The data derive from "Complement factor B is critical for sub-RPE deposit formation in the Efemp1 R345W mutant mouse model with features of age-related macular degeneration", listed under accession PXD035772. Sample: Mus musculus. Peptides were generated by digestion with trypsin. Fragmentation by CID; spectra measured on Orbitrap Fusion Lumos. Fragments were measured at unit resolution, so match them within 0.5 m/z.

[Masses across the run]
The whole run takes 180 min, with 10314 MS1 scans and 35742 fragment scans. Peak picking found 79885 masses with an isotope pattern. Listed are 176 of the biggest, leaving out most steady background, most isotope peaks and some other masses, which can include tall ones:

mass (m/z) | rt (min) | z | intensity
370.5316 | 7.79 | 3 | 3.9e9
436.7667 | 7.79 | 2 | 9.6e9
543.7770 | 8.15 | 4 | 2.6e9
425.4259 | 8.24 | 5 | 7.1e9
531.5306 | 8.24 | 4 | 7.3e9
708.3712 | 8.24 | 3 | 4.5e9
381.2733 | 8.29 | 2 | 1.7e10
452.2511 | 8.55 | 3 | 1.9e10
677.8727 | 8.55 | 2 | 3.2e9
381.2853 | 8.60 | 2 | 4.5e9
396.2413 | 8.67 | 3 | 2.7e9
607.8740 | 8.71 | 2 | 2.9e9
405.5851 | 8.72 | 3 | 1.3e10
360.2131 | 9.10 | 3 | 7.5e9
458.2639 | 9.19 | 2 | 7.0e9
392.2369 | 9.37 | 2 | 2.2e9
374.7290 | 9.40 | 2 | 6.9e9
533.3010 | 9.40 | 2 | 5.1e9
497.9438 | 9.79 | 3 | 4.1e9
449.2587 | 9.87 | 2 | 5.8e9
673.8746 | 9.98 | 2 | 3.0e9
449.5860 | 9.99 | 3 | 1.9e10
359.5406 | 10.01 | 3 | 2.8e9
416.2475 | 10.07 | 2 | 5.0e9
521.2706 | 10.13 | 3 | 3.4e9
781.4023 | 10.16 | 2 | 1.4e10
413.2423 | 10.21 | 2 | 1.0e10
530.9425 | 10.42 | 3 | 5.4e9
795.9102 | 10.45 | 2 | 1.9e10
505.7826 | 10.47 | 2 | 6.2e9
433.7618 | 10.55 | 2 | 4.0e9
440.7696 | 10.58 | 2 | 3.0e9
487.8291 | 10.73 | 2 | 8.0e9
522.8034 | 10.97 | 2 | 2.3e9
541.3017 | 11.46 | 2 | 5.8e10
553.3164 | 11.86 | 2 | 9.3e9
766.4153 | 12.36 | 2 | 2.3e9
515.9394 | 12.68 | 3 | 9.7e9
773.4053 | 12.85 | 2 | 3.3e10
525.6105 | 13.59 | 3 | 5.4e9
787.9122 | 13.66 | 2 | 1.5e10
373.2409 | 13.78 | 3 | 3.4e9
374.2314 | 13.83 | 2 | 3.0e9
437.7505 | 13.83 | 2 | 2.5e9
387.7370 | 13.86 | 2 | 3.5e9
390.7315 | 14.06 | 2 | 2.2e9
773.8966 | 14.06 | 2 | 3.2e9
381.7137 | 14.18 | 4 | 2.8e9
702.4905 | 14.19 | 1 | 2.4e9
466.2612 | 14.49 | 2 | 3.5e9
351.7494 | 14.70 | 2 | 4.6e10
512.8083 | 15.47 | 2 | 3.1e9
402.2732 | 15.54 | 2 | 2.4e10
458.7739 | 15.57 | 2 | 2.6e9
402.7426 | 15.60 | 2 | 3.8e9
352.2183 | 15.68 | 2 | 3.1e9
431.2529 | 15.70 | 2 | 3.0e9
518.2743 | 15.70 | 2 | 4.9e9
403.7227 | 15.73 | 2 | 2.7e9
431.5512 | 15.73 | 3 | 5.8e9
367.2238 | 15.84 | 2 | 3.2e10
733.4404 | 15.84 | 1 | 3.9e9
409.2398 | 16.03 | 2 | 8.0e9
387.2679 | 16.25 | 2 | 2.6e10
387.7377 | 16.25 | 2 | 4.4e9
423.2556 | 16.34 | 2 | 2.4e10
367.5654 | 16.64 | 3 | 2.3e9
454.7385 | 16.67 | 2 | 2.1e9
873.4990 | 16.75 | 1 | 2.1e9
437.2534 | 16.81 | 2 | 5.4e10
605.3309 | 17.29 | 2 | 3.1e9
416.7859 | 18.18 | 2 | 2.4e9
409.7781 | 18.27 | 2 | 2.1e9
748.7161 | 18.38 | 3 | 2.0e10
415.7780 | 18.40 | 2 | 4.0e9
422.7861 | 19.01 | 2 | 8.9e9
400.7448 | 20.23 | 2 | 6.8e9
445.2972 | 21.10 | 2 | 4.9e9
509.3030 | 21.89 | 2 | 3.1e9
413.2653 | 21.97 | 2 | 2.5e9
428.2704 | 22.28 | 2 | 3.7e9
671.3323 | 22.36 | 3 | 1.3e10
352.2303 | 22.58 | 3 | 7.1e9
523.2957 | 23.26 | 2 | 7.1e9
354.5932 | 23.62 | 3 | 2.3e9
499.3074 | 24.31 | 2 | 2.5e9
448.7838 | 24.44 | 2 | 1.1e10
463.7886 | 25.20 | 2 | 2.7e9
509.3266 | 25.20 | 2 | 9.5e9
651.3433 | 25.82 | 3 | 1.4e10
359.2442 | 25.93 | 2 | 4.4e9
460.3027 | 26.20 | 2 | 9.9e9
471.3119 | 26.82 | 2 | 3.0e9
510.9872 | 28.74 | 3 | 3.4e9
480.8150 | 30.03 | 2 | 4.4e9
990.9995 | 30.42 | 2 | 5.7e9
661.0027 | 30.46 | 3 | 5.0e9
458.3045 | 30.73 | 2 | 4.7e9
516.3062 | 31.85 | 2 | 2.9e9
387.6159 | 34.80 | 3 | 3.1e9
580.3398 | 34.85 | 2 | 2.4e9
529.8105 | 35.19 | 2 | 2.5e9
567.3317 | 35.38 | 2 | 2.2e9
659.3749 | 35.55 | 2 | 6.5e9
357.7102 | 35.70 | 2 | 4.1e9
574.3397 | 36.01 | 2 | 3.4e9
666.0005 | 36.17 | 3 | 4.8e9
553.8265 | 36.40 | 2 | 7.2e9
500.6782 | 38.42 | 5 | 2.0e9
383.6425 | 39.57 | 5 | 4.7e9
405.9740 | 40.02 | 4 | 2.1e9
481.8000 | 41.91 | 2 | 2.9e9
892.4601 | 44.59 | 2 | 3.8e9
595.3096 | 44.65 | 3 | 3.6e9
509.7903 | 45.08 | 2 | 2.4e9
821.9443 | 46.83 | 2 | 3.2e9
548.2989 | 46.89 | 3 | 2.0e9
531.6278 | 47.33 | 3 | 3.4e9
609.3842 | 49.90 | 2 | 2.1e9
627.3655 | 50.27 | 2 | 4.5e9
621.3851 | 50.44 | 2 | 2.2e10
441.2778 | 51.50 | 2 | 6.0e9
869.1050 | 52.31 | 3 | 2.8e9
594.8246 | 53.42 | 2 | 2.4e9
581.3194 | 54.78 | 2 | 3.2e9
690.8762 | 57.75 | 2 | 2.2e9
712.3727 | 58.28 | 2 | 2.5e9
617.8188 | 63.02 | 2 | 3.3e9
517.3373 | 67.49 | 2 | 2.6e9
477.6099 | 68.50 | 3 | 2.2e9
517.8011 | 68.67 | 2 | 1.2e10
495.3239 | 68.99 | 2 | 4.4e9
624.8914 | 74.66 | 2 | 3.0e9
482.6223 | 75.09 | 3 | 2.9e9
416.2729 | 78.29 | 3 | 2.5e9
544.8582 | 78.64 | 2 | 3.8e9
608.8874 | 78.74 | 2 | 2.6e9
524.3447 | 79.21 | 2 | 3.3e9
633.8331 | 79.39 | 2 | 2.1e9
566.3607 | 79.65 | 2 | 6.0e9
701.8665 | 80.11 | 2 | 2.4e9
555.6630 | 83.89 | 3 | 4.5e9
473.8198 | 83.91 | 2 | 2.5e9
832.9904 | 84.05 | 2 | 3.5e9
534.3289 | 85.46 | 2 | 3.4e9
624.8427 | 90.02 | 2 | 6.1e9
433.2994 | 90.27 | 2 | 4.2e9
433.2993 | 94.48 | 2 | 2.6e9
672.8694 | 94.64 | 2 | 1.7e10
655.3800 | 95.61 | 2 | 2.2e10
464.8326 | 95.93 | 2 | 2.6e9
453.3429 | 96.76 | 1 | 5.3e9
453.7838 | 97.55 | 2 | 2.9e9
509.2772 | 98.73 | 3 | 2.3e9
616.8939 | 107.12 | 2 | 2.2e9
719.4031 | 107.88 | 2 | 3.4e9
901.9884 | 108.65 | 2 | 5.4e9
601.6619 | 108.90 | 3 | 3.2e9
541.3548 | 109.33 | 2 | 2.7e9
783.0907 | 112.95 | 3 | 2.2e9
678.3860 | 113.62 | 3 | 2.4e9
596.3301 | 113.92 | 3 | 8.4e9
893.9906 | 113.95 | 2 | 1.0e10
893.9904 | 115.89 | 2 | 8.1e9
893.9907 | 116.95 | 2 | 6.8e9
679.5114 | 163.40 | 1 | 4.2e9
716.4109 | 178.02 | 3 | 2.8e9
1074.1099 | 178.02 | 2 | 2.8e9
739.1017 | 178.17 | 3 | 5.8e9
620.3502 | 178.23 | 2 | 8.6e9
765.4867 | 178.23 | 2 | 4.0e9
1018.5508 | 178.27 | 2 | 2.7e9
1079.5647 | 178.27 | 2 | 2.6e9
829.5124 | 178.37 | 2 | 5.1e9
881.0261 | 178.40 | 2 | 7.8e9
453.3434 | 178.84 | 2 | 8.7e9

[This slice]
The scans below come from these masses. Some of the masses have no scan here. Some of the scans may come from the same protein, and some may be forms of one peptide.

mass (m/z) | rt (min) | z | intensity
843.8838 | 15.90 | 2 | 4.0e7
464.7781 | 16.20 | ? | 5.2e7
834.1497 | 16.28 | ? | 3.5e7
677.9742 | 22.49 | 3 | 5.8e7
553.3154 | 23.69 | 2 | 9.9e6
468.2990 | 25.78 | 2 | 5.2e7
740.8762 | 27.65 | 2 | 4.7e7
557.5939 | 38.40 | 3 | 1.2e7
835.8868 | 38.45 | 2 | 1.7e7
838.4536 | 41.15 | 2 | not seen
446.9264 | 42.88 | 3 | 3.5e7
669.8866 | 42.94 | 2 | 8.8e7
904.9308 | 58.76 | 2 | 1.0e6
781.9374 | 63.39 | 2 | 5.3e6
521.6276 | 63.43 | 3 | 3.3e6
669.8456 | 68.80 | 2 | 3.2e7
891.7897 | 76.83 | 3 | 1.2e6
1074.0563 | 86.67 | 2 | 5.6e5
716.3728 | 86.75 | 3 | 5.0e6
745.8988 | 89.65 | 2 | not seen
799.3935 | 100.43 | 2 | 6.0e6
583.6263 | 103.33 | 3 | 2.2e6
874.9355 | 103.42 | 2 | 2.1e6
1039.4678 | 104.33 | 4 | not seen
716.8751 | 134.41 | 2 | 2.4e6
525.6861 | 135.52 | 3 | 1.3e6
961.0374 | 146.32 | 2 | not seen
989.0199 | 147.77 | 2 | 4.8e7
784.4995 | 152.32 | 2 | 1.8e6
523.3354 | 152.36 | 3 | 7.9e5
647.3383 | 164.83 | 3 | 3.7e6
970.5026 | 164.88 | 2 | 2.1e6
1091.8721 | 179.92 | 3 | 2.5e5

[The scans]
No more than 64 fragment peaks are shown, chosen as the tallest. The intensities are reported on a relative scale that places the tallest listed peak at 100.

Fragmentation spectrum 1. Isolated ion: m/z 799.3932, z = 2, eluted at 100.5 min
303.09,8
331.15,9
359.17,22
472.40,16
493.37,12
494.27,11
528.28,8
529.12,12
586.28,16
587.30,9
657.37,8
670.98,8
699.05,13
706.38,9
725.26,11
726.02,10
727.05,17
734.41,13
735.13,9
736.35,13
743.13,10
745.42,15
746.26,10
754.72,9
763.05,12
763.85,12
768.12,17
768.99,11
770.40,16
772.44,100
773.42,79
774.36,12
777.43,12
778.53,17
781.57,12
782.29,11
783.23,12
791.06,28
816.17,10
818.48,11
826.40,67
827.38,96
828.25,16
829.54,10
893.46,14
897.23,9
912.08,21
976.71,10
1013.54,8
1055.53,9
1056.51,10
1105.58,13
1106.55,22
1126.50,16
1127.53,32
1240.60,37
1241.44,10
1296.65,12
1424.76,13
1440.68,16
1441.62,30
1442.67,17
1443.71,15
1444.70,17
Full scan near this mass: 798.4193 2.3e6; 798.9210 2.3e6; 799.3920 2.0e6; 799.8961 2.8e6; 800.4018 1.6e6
Call: (tmt)-EIGQDGFEW(kyn)QR
Certainty: good
Source protein: Isoform 4 of Microtubule-associated protein 4 (Map4, P27546-4) (or a close relative)
Peak labels: 303.09 [y2 +QR], 493.37 [y3 +W(kyn)], 826.40 [y6 +GFE], 1126.50 [y9 +GQD], 359.17 [b1 +(tmt)-E], 472.40 [b2 +I], 657.37 [b4 +GQ], 772.44 [b5 +D], 829.54 [b6 +G], 1105.58 [b8 +FE], 331.15 [a1]

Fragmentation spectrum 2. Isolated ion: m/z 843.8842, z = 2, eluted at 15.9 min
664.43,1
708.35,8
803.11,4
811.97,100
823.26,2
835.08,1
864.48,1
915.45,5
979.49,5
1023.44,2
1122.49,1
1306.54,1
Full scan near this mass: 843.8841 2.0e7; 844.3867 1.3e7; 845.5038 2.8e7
Call: (tmt)-SM(ox)TVAEDQSASC(cam)R
Certainty: good
Source protein: Isoform 4 of Microtubule-associated protein 4 (Map4, P27546-4) (or a close relative)
Peak labels: 708.35 [y6], 1023.44 [y9 +AED], 1122.49 [y10 +V], 664.43 [b4], 864.48 [b6 +AE], 979.49 [b7 +D]

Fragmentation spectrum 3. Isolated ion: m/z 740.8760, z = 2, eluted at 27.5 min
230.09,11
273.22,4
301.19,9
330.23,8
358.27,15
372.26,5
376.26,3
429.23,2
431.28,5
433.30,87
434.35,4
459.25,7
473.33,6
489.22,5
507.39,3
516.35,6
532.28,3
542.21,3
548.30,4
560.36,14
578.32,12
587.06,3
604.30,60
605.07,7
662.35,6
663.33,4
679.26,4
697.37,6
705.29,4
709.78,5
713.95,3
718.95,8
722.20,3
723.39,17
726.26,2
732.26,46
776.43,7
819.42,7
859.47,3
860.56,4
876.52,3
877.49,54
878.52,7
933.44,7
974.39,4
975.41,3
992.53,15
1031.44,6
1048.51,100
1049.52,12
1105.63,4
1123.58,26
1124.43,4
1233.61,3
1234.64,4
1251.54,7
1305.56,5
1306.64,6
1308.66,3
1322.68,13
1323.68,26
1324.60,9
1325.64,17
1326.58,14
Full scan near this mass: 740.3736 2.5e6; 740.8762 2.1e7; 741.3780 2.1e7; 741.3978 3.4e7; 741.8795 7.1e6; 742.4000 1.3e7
Call: (tmt)-QMDTNNDGK(tmt)
Certainty: firm
Source protein: Hippocalcin-like protein 1 (Hpcal1, P62748) (or a close relative)
Peak labels: 376.26 [y1 +K(tmt)], 433.30 [y2 +G], 548.30 [y3 +D], 662.35 [y4 +N], 776.43 [y5 +N], 877.49 [y6 +T], 992.53 [y7 +D], 1123.58 [y8 +M], 358.27 [b1 +(tmt)-Q], 489.22 [b2 +M], 604.30 [b3 +D], 705.29 [b4 +T], 819.42 [b5 +N], 933.44 [b6 +N], 1048.51 [b7 +D], 859.47 [y6-H2O], 1031.44 [b7-NH3], 330.23 [a1], 732.26 [precursor-H2O++], 434.35 [y2 M+1], 663.33 [y4 M+1], 878.52 [y6 M+1], 1049.52 [b7 M+1], 1124.43 [y8 M+1]

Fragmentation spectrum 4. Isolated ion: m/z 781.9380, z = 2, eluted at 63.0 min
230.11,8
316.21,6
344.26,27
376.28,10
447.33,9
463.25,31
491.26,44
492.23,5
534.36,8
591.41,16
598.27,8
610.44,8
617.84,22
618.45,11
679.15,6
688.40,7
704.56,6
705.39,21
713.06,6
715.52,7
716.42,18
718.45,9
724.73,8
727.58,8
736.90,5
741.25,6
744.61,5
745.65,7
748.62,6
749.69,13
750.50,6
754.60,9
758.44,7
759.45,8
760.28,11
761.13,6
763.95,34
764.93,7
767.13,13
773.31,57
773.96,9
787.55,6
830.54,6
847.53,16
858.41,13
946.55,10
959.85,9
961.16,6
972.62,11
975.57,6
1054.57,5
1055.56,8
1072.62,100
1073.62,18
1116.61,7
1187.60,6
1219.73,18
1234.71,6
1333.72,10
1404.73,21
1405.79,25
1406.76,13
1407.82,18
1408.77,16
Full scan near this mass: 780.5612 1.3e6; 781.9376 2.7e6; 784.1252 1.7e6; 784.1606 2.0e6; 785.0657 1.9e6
Call: (tmt)-NFPQAANGSAK(tmt)
Certainty: firm
Source protein: Acyl-protein thioesterase 2 (Lypla2, Q9WTL7)
Peak labels: 376.28 [y1 +K(tmt)], 447.33 [y2 +A], 534.36 [y3 +S], 591.41 [y4 +G], 705.39 [y5 +N], 847.53 [y7 +AA], 975.57 [y8 +Q], 1072.62 [y9 +P], 1219.73 [y10 +F], 610.44 [y10++], 344.26 [b1 +(tmt)-N], 491.26 [b2 +F], 716.42 [b4 +PQ], 787.55 [b5 +A], 858.41 [b6 +A], 972.62 [b7 +N], 1116.61 [b9 +GS], 1187.60 [b10 +A], 758.44 [y6-H2O], 1054.57 [y9-H2O], 1055.56 [y9-NH3], 316.21 [a1], 463.25 [a2], 759.45 [y6-NH3 or a5], 773.31 [precursor-H2O++], 492.23 [b2 M+1], 1073.62 [y9 M+1]

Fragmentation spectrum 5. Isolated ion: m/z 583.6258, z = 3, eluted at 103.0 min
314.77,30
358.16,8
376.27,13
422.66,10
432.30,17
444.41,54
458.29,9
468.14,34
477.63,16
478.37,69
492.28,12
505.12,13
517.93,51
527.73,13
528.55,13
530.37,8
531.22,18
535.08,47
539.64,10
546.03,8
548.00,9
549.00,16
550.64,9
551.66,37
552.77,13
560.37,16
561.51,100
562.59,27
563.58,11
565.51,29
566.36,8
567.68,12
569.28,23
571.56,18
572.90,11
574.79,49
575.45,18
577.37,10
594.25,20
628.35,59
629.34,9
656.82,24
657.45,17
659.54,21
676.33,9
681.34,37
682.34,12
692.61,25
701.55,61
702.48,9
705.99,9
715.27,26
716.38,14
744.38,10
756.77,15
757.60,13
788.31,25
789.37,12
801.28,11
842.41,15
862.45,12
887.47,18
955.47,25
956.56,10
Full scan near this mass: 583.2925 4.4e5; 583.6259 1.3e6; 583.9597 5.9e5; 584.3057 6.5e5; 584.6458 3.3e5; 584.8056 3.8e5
Call: (tmt)-SDQVEVFSPPGSDR
Certainty: firm
Source protein: Collagen alpha-2(VI) chain (Col6a2, Q02788)
Peak labels: 531.22 [y5], 628.35 [y6 +P], 715.27 [y7 +S], 358.16 [y7++], 862.45 [y8 +F], 546.03 [y10++ +EV], 432.30 [b2 +(tmt)-SD], 560.37 [b3 +Q], 788.31 [b5 +VE], 887.47 [b6 +V], 444.41 [b6++], 517.93 [b7++ +F], 561.51 [b8++ +S], 659.54 [y12++ or b4], 629.34 [y6 M+1], 716.38 [y7 M+1], 789.37 [b5 M+1]

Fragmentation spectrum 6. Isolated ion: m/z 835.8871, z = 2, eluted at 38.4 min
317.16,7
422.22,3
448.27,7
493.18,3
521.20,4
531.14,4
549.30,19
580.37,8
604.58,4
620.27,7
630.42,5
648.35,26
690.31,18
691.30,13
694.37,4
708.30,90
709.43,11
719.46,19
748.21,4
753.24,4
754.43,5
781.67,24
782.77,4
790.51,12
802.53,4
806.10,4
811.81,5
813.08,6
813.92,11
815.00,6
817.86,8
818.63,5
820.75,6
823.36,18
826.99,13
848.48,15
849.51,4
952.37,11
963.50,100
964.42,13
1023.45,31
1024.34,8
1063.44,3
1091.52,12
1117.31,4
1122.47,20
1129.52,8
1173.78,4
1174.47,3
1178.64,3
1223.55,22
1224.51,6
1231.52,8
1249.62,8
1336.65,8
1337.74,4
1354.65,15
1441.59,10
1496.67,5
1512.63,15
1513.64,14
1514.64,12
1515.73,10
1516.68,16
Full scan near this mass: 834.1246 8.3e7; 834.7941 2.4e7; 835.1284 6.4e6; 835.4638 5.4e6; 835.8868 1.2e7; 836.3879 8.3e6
Against scan 2, the neutral mass is about 15.99 Da lighter. Shared peaks include that scan's y6, y9 and y10. Shifted by that mass: that scan's b4 to 648.35, b6 to 848.48, b7 to 963.50.
Call: (tmt)-SMTVAEDQSASC(cam)R
Certainty: firm
Source protein: Isoform 4 of Microtubule-associated protein 4 (Map4, P27546-4) (or a close relative)
Peak labels: 422.22 [y3 +SC(cam)R], 493.18 [y4 +A], 580.37 [y5 +S], 708.30 [y6 +Q], 823.36 [y7 +D], 952.37 [y8 +E], 1023.45 [y9 +A], 1122.47 [y10 +V], 1223.55 [y11 +T], 1354.65 [y12 +M], 448.27 [b2 +(tmt)-SM], 549.30 [b3 +T], 648.35 [b4 +V], 719.46 [b5 +A], 848.48 [b6 +E], 963.50 [b7 +D], 1091.52 [b8 +Q], 1178.64 [b9 +S], 1249.62 [b10 +A], 1496.67 [b12 +SC(cam)], 690.31 [y6-H2O], 630.42 [b4-H2O], 1231.52 [b10-H2O], 521.20 [a3], 826.99 [precursor-H2O++], 709.43 [y6 M+1], 849.51 [b6 M+1], 964.42 [b7 M+1], 1024.34 [y9 M+1], 1224.51 [y11 M+1]

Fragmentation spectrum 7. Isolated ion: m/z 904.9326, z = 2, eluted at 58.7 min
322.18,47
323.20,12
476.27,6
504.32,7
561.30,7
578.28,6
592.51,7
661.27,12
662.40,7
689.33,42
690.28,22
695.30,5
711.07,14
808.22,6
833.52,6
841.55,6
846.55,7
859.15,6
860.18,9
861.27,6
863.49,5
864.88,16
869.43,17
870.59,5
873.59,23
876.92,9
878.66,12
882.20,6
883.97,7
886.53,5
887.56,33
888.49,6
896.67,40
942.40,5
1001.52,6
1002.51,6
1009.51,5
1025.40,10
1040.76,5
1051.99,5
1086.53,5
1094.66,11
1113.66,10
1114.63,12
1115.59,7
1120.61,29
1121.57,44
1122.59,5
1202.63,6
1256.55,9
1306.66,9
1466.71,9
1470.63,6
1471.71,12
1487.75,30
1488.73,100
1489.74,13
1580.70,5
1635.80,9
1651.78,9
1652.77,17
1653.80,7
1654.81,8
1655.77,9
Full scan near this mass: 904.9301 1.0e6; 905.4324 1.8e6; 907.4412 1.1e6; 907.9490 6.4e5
Call: (tmt)-NC(cam)GQPQSLSNGDFR
Certainty: good
Source protein: Complement C1r-A subcomponent (C1ra, Q8CG16) (or a close relative)
Peak labels: 322.18 [y2 +FR], 695.30 [y6], 1120.61 [y10], 504.32 [b2 +(tmt)-NC(cam)], 561.30 [b3 +G], 689.33 [b4 +Q], 1001.52 [b7 +PQS], 1114.63 [b8 +L], 1487.75 [b12], 1470.63 [b12-NH3], 661.27 [a4], 886.53 [a6], 1086.53 [a8], 690.28 [b4 M+1], 1115.59 [b8 M+1]

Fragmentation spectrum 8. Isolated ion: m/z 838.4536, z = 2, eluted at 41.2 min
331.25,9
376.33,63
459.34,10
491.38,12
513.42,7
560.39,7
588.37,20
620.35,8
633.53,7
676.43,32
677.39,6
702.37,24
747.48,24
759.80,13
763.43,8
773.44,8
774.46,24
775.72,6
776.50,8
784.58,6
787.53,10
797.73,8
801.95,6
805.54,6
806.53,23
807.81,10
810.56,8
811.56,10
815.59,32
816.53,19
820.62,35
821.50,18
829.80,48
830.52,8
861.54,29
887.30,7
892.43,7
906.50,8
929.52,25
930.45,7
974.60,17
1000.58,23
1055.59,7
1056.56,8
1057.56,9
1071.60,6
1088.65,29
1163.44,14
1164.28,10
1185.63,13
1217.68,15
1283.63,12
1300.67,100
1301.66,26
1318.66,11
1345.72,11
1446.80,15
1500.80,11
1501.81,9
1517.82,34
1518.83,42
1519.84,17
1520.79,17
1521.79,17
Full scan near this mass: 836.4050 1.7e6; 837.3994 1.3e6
Call: (tmt)-TQENLNAGQDK(tmt)
Certainty: firm
Source protein: Isoform 4 of Microtubule-associated protein 4 (Map4, P27546-4) (or a close relative)
Peak labels: 376.33 [y1 +K(tmt)], 491.38 [y2 +D], 676.43 [y4 +GQ], 747.48 [y5 +A], 861.54 [y6 +N], 974.60 [y7 +L], 1088.65 [y8 +N], 1217.68 [y9 +E], 1345.72 [y10 +Q], 331.25 [b1 +(tmt)-T], 459.34 [b2 +Q], 588.37 [b3 +E], 702.37 [b4 +N], 815.59 [b5 +L], 929.52 [b6 +N], 1000.58 [b7 +A], 1057.56 [b8 +G], 1185.63 [b9 +Q], 1300.67 [b10 +D], 1071.60 [y8-NH3], 1283.63 [b10-NH3], 560.39 [a3], 787.53 [a5], 829.80 [precursor-H2O++], 677.39 [y4 M+1], 816.53 [b5 M+1], 930.45 [b6 M+1], 1301.66 [b10 M+1]

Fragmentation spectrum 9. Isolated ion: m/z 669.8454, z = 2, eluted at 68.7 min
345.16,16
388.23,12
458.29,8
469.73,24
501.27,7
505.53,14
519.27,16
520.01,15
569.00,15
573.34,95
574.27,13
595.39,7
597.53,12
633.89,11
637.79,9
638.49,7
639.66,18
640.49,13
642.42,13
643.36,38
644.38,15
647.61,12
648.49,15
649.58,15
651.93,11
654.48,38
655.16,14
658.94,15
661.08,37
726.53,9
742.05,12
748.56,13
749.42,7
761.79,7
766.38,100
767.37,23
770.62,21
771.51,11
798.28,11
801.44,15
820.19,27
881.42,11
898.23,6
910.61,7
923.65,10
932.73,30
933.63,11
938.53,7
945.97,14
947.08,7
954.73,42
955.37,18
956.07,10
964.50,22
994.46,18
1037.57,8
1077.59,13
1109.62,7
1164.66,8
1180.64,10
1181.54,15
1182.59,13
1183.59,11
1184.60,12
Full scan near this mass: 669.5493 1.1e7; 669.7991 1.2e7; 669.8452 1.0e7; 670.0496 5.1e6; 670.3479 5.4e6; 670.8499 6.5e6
Call: (tmt)-DLDGNGYISR
Certainty: firm
Source protein: Hippocalcin-like protein 1 (Hpcal1, P62748) (or a close relative)
Peak labels: 595.39 [y5], 766.38 [y7 +GN], 881.42 [y8 +D], 994.46 [y9 +L], 345.16 [b1 +(tmt)-D], 458.29 [b2 +L], 573.34 [b3 +D], 801.44 [b6 +GNG], 964.50 [b7 +Y], 1077.59 [b8 +I], 1164.66 [b9 +S], 661.08 [precursor-H2O++], 574.27 [b3 M+1], 767.37 [y7 M+1]

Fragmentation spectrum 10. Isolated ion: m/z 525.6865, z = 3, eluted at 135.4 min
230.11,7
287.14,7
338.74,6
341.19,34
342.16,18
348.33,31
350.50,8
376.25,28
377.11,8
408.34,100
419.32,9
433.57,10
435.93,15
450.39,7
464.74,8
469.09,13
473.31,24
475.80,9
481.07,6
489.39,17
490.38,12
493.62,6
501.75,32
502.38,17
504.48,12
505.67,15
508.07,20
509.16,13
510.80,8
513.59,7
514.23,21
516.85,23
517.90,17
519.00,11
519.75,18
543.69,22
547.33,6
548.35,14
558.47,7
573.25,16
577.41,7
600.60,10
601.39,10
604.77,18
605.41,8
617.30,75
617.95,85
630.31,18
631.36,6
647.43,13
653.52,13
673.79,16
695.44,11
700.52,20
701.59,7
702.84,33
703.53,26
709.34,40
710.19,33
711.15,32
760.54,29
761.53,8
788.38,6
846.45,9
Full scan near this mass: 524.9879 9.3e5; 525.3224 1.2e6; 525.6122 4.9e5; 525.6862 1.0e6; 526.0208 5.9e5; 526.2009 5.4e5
Call: (tmt)-K(tmt)IDLSAIK(tmt)
Certainty: good
Alternatives: (tmt)-K(tmt)LDISAIK(tmt) (speculative)
Source protein: Myosin light chain 1/3, skeletal muscle isoform (Myl1, P05977) (or a close relative)
Peak labels (first sequence): 376.25 [y1 +K(tmt)], 489.39 [y2 +I], 647.43 [y4 +SA], 760.54 [y5 +L], 700.52 [b2 +(tmt)-K(tmt)I], 408.34 [b3++ +D], 464.74 [b4++ +L], 600.60 [b7++ +SAI], 519.75 [precursor-H2O+++], 377.11 [y1 M+1], 701.59 [b2 M+1], 761.53 [y5 M+1]

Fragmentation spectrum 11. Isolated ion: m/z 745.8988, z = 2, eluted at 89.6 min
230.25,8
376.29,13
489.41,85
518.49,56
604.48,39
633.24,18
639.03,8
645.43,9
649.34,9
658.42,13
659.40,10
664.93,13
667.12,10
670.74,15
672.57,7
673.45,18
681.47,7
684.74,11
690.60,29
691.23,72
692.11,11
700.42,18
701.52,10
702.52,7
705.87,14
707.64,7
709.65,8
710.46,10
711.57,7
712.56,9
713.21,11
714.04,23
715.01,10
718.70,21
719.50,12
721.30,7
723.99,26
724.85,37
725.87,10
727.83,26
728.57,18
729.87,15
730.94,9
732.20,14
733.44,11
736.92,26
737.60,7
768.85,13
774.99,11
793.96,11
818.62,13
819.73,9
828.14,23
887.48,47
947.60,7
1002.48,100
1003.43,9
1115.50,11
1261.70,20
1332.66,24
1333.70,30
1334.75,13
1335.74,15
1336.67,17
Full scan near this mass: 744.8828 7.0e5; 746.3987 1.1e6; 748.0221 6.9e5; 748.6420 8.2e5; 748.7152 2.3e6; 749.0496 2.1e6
Call: (tmt)-PGC(cam)EVDDLK(tmt)
Certainty: firm
Source protein: Eukaryotic translation initiation factor 2 subunit 3, X-linked (Eif2s3x, Q9Z0N1) (or a close relative)
Peak labels: 376.29 [y1 +K(tmt)], 489.41 [y2 +L], 604.48 [y3 +D], 719.50 [y4 +D], 818.62 [y5 +V], 947.60 [y6 +E], 673.45 [b4], 887.48 [b6 +VD], 1002.48 [b7 +D], 1115.50 [b8 +L], 736.92 [precursor-H2O++], 1003.43 [b7 M+1]

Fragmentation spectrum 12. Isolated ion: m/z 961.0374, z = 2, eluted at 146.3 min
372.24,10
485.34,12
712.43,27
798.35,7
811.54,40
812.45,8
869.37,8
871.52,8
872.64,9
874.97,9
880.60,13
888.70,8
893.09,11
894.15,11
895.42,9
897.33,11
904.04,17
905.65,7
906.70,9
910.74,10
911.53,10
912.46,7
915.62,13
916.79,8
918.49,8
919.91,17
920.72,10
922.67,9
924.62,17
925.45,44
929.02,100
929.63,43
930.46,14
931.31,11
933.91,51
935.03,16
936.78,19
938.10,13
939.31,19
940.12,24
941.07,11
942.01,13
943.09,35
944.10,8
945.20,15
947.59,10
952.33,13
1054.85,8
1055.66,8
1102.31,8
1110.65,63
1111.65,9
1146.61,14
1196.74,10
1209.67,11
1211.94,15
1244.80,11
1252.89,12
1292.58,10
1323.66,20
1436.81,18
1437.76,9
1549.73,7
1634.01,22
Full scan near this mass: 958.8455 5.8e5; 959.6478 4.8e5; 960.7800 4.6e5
Call: (tmt)-AAILNVPAAQNPEDLR
Certainty: firm
Source protein: GATOR1 complex protein NPRL3 (Nprl3, Q8VIJ8)
Peak labels: 871.52 [y7], 1110.65 [y10 +PAA], 1209.67 [y11 +V], 1323.66 [y12 +N], 1436.81 [y13 +L], 1549.73 [y14 +I], 372.24 [b2 +(tmt)-AA], 485.34 [b3 +I], 712.43 [b5 +LN], 811.54 [b6 +V], 1634.01 [b14], 925.45 [y8-NH3], 880.60 [a7], 952.33 [precursor-H2O++], 812.45 [b6 M+1], 1111.65 [y10 M+1], 1437.76 [y13 M+1]

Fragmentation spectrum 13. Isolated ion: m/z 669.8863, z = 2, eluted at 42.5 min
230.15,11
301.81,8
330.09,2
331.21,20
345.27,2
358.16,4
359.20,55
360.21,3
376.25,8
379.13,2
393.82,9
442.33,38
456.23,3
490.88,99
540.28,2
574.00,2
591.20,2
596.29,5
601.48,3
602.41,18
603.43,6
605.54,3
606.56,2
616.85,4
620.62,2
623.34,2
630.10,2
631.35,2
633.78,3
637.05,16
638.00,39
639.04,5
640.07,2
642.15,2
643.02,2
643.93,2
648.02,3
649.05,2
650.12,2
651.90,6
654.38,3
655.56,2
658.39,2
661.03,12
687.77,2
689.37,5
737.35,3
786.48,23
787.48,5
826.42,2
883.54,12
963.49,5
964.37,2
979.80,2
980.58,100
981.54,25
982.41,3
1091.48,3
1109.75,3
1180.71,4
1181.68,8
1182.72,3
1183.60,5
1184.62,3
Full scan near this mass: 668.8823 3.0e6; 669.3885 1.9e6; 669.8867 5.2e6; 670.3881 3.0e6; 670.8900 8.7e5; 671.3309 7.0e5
Call: (tmt)-EPPPSPEK(tmt)
Certainty: firm
Source protein: Isoform 4 of Microtubule-associated protein 4 (Map4, P27546-4) (or a close relative)
Peak labels: 376.25 [y1 +K(tmt)], 602.41 [y3 +PE], 689.37 [y4 +S], 786.48 [y5 +P], 393.82 [y5++], 883.54 [y6 +P], 442.33 [y6++], 980.58 [y7 +P], 490.88 [y7++], 359.20 [b1 +(tmt)-E], 456.23 [b2 +P], 737.35 [b5 +PPS], 331.21 [a1], 661.03 [precursor-H2O++], 360.21 [b1 M+1], 603.43 [y3 M+1], 787.48 [y5 M+1], 981.54 [y7 M+1]

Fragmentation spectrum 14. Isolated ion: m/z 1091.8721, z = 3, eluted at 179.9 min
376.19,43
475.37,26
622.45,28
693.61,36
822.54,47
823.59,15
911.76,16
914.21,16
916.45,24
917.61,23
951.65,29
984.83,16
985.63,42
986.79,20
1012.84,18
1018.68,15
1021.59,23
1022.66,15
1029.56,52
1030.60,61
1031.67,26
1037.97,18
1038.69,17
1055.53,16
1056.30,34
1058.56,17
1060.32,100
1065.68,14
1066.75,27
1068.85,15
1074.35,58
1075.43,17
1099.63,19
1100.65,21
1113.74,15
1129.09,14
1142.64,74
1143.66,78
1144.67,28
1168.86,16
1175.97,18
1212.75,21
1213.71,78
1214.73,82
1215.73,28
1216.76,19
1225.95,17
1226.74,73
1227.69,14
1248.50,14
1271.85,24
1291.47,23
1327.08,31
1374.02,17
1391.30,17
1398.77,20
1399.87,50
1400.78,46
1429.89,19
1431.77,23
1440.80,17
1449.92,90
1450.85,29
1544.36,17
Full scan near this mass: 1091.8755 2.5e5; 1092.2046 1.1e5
Call: (tmt)-EEEVEALLAGQEDSN(deam)GC(cam)INYEAFVK(tmt)
Certainty: fair
Alternatives: (tmt)-EEEVEALLAGQEDSNGC(cam)INYEAFVK(tmt) picked at isotope +1 (speculative)
Source protein: Myosin light chain 1/3, skeletal muscle isoform (Myl1, P05977)
Peak labels (first sequence): 376.19 [y1 +K(tmt)], 475.37 [y2 +V], 622.45 [y3 +F], 693.61 [y4 +A], 822.54 [y5 +E], 985.63 [y6 +Y], 1099.63 [y7 +N], 1212.75 [y8 +I], 1429.89 [y10 +GC(cam)], 1066.75 [y17++], 916.45 [b6], 1029.56 [b7 +L], 1142.64 [b8 +L], 1213.71 [b9 +A], 1398.77 [b11 +GQ], 951.65 [b16++], 1226.74 [b20++], 1327.08 [b22++ +EA], 1449.92 [b24++ +FV], 914.21 [b15-H2O++], 1391.30 [b23-H2O++], 1440.80 [b24-H2O++], 823.59 [y5 M+1], 986.79 [y6 M+1]

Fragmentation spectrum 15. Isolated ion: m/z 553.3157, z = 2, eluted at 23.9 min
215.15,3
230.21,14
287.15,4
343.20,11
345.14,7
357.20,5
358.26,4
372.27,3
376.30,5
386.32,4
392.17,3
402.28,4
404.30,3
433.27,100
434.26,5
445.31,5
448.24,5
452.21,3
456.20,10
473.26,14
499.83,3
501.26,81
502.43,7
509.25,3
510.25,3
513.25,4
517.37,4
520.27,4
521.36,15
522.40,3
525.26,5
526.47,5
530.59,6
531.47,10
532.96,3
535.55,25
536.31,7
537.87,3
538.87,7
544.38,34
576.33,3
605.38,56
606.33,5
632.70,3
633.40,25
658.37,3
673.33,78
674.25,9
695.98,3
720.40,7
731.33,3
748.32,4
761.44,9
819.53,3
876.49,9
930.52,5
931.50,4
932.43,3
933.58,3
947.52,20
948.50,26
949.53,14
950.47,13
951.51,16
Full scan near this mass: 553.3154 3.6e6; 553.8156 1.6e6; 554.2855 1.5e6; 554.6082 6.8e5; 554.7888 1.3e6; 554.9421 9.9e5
Call: (tmt)-GDAEAGK(tmt)
Certainty: fair
Source protein: Cytochrome c, testis-specific (Cyct, P00015), if the peptide is right
Peak labels: 376.30 [y1 +K(tmt)], 433.27 [y2 +G], 633.40 [y4 +EA], 819.53 [y6 +DA], 287.15 [b1 +(tmt)-G], 402.28 [b2 +D], 473.26 [b3 +A], 673.33 [b5 +EA], 445.31 [a3], 544.38 [precursor-H2O++], 434.26 [y2 M+1], 674.25 [b5 M+1]

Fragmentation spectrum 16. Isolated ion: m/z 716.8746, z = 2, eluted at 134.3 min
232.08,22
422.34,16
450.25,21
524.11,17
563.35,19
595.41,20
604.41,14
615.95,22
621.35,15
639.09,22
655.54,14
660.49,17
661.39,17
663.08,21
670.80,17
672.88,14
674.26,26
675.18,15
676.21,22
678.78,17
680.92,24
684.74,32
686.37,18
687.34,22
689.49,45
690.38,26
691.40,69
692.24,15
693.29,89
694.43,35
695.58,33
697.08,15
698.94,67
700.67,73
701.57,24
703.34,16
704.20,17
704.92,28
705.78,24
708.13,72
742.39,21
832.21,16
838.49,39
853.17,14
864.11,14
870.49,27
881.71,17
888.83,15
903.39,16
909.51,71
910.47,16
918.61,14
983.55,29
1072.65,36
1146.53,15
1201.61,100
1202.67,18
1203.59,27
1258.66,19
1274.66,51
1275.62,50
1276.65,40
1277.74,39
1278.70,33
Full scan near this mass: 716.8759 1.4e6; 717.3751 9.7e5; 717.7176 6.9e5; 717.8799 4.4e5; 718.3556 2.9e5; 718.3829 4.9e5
Call: (tmt)-GYLQFAYEGR
Certainty: firm
Source protein: H-2 class I histocompatibility antigen, D-B alpha chain (H2-D1, P01899) (or a close relative)
Peak labels: 232.08 [y2 +GR], 595.41 [y5 +AYE], 742.39 [y6 +F], 870.49 [y7 +Q], 983.55 [y8 +L], 1146.53 [y9 +Y], 450.25 [b2 +(tmt)-GY], 563.35 [b3 +L], 691.40 [b4 +Q], 838.49 [b5 +F], 909.51 [b6 +A], 1072.65 [b7 +Y], 1201.61 [b8 +E], 1258.66 [b9 +G], 422.34 [a2], 708.13 [precursor-H2O++], 692.24 [b4 M+1], 910.47 [b6 M+1], 1202.67 [b8 M+1]

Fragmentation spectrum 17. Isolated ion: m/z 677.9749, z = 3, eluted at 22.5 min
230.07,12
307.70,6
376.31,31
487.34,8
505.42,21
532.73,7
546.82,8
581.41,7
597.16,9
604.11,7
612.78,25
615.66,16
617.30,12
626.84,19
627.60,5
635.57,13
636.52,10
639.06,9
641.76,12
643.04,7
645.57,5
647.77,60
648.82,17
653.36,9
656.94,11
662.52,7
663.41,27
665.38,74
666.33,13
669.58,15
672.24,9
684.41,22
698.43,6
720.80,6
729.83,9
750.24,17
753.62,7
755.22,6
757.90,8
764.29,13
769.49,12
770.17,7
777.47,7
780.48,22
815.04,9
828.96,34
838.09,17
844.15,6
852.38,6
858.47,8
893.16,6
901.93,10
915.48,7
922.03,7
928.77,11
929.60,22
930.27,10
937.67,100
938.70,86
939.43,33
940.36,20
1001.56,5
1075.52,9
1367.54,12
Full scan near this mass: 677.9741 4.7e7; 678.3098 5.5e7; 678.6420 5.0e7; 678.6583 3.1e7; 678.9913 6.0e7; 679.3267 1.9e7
Call: (tmt)-VRETC(cam)GC(cam)C(cam)DC(cam)EK(tmt)
Certainty: firm
Source protein: Collagen alpha-2(VI) chain (Col6a2, Q02788)
Peak labels: 376.31 [y1 +K(tmt)], 505.42 [y2 +E], 665.38 [y3 +C(cam)], 780.48 [y4 +D], 852.38 [y11++], 307.70 [b3++ +(tmt)-VRE], 546.82 [b7++], 626.84 [b8++ +C(cam)], 1367.54 [b9 +D], 684.41 [b9++], 764.29 [b10++ +C(cam)], 828.96 [b11++ +E], 487.34 [y2-H2O], 698.43 [b4-NH3], 858.47 [b5-NH3], 915.48 [b6-NH3], 672.24 [precursor-H2O+++], 666.33 [y3 M+1]

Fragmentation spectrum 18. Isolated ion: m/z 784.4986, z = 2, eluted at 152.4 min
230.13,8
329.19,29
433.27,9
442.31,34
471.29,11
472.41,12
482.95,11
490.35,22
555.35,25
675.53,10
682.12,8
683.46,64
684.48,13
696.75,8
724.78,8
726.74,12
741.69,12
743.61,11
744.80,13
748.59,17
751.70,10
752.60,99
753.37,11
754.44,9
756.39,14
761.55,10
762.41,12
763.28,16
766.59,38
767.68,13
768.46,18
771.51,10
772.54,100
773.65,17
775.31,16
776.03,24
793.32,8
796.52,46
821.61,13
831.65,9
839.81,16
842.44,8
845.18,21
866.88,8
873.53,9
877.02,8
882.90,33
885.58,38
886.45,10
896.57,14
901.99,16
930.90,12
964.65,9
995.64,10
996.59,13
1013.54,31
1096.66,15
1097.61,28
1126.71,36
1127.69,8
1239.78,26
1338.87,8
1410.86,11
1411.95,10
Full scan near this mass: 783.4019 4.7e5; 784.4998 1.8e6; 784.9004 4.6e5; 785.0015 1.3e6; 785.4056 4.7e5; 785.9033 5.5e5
Call: (tmt)-VIIQLPANGGK(tmt)
Certainty: firm
Source protein: Thrombospondin type-1 domain-containing protein 7A (Thsd7a, Q69ZU6)
Peak labels: 433.27 [y2 +GK(tmt)], 490.35 [y3 +G], 675.53 [y5 +AN], 772.54 [y6 +P], 885.58 [y7 +L], 1013.54 [y8 +Q], 1126.71 [y9 +I], 1239.78 [y10 +I], 329.19 [b1 +(tmt)-V], 442.31 [b2 +I], 555.35 [b3 +I], 683.46 [b4 +Q], 796.52 [b5 +L], 964.65 [b7 +PA], 996.59 [y8-NH3], 684.48 [b4 M+1], 773.65 [y6 M+1], 886.45 [y7 M+1], 1127.69 [y9 M+1]

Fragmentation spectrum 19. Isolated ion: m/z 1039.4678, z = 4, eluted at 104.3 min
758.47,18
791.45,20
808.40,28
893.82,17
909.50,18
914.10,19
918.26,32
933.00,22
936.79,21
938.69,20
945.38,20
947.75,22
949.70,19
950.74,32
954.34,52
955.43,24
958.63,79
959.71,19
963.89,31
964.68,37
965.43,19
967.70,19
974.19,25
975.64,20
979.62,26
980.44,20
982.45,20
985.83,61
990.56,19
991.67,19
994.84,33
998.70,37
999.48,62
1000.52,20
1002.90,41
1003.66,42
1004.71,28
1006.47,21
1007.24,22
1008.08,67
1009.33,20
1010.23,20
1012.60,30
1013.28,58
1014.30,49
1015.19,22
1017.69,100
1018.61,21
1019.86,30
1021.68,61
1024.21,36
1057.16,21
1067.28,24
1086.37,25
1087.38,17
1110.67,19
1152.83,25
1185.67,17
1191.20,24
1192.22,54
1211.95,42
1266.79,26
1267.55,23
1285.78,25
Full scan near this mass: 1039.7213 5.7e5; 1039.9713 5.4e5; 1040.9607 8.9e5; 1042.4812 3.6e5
Call: no confident match

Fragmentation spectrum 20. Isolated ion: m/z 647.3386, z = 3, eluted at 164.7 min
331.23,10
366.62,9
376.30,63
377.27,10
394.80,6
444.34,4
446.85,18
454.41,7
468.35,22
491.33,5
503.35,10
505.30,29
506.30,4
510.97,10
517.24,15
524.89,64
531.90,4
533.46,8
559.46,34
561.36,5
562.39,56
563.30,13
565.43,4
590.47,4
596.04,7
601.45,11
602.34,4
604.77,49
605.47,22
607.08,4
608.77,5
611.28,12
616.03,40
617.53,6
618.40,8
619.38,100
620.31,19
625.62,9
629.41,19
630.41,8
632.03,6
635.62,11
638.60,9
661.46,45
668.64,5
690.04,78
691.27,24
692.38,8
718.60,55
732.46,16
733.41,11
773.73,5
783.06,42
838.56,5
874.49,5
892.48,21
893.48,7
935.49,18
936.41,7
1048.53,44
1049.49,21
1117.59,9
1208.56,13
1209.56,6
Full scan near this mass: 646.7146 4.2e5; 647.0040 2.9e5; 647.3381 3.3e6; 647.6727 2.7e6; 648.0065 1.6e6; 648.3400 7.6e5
Call: (tmt)-VDSC(cam)PFIC(cam)LGGEK(tmt)
Certainty: firm
Source protein: Isoform 4 of Microtubule-associated protein 4 (Map4, P27546-4) (or a close relative)
Peak labels: 376.30 [y1 +K(tmt)], 505.30 [y2 +E], 562.39 [y3 +G], 619.38 [y4 +G], 732.46 [y5 +L], 892.48 [y6 +C(cam)], 446.85 [y6++], 625.62 [y9++ +PFI], 444.34 [b2 +(tmt)-VD], 935.49 [b6], 468.35 [b6++], 1048.53 [b7 +I], 524.89 [b7++], 1208.56 [b8 +C(cam)], 604.77 [b8++], 661.46 [b9++ +L], 690.04 [b10++ +G], 718.60 [b11++ +G], 783.06 [b12++ +E], 601.45 [y4-H2O], 874.49 [y6-H2O], 503.35 [a3 or y7++], 377.27 [y1 M+1], 506.30 [y2 M+1], 563.30 [y3 M+1], 620.31 [y4 M+1], 893.48 [y6 M+1], 936.41 [b6 M+1], 1049.49 [b7 M+1], 1209.56 [b8 M+1]

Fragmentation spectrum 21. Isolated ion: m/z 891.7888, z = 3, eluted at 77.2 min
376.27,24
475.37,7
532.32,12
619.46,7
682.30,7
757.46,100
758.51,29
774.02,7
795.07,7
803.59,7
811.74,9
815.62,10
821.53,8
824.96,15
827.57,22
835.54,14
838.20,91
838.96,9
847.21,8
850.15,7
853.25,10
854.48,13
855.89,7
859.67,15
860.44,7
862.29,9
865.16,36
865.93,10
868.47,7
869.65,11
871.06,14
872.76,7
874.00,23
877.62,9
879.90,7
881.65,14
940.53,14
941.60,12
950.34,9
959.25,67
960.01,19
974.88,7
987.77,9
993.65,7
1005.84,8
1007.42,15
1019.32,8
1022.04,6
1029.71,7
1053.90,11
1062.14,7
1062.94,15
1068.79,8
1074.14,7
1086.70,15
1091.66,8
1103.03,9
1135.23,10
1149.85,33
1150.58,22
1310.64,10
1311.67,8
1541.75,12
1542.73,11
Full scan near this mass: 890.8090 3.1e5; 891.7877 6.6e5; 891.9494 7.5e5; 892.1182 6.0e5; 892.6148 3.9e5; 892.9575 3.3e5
Call: (tmt)-GEQGGVPPQAC(cam)PSTAGETTSGVK(tmt)
Certainty: firm
Source protein: Translation initiation factor eIF2B subunit delta (Eif2b4, Q61749)
Peak labels: 376.27 [y1 +K(tmt)], 475.37 [y2 +V], 532.32 [y3 +G], 619.46 [y4 +S], 821.53 [y6 +TT], 1007.42 [y8 +GE], 682.30 [y12++], 959.25 [y17++], 757.46 [b6], 854.48 [b7 +P], 1150.58 [b10 +PQA], 1310.64 [b11 +C(cam)], 1149.85 [b22++], 803.59 [y6-H2O], 824.96 [b15-H2O++], 862.29 [b16++ or y15++], 758.51 [b6 M+1], 1311.67 [b11 M+1]

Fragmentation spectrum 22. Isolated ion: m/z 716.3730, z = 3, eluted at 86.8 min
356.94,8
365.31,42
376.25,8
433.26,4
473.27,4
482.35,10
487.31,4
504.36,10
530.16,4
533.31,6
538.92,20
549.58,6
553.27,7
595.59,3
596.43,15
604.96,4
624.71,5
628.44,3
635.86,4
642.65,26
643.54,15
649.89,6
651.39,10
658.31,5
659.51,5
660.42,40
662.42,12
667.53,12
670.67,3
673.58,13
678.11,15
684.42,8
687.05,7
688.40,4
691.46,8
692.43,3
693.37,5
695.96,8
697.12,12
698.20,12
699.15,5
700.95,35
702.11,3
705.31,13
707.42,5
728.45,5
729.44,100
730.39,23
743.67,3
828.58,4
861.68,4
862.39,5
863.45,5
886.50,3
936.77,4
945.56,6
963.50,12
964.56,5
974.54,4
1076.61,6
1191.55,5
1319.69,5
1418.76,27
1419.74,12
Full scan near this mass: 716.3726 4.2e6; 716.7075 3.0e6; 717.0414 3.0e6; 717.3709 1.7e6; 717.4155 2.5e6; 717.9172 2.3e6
Call: (tmt)-SSEEGPM(ox)LDQVPQQK(tmt)
Certainty: firm
Source protein: Isoform 4 of Microtubule-associated protein 4 (Map4, P27546-4) (or a close relative)
Peak labels: 504.36 [y2 +QK(tmt)], 729.44 [y4 +PQ], 365.31 [y4++], 828.58 [y5 +V], 743.67 [y11++], 533.31 [b3 +(tmt)-SSE], 662.42 [b4 +E], 963.50 [b7 +GPM(ox)], 482.35 [b7++], 1076.61 [b8 +L], 538.92 [b8++], 1191.55 [b9 +D], 596.43 [b9++], 1319.69 [b10 +Q], 660.42 [b10++], 1418.76 [b11 +V], 886.50 [b14++ +PQQ], 945.56 [b7-H2O], 473.27 [b7-H2O++], 651.39 [b10-H2O++], 700.95 [b11-H2O++], 730.39 [y4 M+1], 964.56 [b7 M+1], 1419.74 [b11 M+1]

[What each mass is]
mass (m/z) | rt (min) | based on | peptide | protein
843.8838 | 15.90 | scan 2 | (tmt)-SM(ox)TVAEDQSASC(cam)R | Map4 (or a close relative)
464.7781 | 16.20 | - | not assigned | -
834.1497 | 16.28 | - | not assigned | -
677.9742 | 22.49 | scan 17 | (tmt)-VRETC(cam)GC(cam)C(cam)DC(cam)EK(tmt) | Col6a2
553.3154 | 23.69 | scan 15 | (tmt)-GDAEAGK(tmt) (uncertain) | Cyct, if the peptide is right
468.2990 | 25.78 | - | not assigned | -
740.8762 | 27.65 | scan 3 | (tmt)-QMDTNNDGK(tmt) | Hpcal1 (or a close relative)
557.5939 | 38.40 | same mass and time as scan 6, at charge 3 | (tmt)-SMTVAEDQSASC(cam)R | Map4 (or a close relative)
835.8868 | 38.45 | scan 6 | (tmt)-SMTVAEDQSASC(cam)R | Map4 (or a close relative)
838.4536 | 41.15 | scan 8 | (tmt)-TQENLNAGQDK(tmt) | Map4 (or a close relative)
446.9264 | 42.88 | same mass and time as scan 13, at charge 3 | (tmt)-EPPPSPEK(tmt) | Map4 (or a close relative)
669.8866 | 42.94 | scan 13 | (tmt)-EPPPSPEK(tmt) | Map4 (or a close relative)
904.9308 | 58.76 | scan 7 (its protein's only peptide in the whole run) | (tmt)-NC(cam)GQPQSLSNGDFR | C1ra (or a close relative) (rests on one peptide)
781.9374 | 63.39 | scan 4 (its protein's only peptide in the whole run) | (tmt)-NFPQAANGSAK(tmt) | Lypla2 (rests on one peptide)
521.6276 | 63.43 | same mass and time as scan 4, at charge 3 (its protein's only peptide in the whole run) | (tmt)-NFPQAANGSAK(tmt) | Lypla2 (rests on one peptide)
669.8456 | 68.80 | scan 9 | (tmt)-DLDGNGYISR | Hpcal1 (or a close relative)
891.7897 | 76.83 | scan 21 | (tmt)-GEQGGVPPQAC(cam)PSTAGETTSGVK(tmt) | Eif2b4
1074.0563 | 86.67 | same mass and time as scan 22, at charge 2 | (tmt)-SSEEGPM(ox)LDQVPQQK(tmt) | Map4 (or a close relative)
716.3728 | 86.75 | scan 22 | (tmt)-SSEEGPM(ox)LDQVPQQK(tmt) | Map4 (or a close relative)
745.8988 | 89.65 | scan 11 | (tmt)-PGC(cam)EVDDLK(tmt) | Eif2s3x (or a close relative)
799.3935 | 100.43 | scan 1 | (tmt)-EIGQDGFEW(kyn)QR | Map4 (or a close relative)
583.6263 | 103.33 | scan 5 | (tmt)-SDQVEVFSPPGSDR | Col6a2
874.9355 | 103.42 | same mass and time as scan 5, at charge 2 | (tmt)-SDQVEVFSPPGSDR | Col6a2
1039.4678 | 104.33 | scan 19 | not assigned | -
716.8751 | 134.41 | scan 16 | (tmt)-GYLQFAYEGR | H2-D1 (or a close relative)
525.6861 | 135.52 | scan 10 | (tmt)-K(tmt)IDLSAIK(tmt) | Myl1 (or a close relative)
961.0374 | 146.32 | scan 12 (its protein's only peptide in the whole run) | (tmt)-AAILNVPAAQNPEDLR | Nprl3 (rests on one peptide)
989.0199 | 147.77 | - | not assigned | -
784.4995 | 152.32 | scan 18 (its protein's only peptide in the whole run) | (tmt)-VIIQLPANGGK(tmt) | Thsd7a (rests on one peptide)
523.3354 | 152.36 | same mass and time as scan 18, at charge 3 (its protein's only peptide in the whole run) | (tmt)-VIIQLPANGGK(tmt) | Thsd7a (rests on one peptide)
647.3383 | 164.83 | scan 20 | (tmt)-VDSC(cam)PFIC(cam)LGGEK(tmt) | Map4 (or a close relative)
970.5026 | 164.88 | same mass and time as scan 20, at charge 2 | (tmt)-VDSC(cam)PFIC(cam)LGGEK(tmt) | Map4 (or a close relative)
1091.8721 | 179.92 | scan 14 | (tmt)-EEEVEALLAGQEDSN(deam)GC(cam)INYEAFVK(tmt) (modification uncertain) | Myl1

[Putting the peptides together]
- Scans 1, 2, 6, 8, 13, 20 and 22: 6 peptides of Isoform 4 of Microtubule-associated protein 4 (Map4, P27546-4). These scans cover residues 37-47, 259-269, 276-290, 352-364, 442-454 and 510-517 of its 902 residues. Each could also come from a close relative.
- Scans 3 and 9: 2 peptides of Hippocalcin-like protein 1 (Hpcal1, P62748). These scans cover residues 109-118 and 155-163 of its 193 residues. Each could also come from a close relative.
- Scans 5 and 17: 2 peptides of Collagen alpha-2(VI) chain (Col6a2, Q02788). These scans cover residues 117-130 and 613-624 of its 1034 residues.
- Scans 10 and 14: 2 peptides of Myosin light chain 1/3, skeletal muscle isoform (Myl1, P05977). These scans cover residues 31-38 and 159-183 of its 188 residues. 1 of the peptides could also come from a close relative.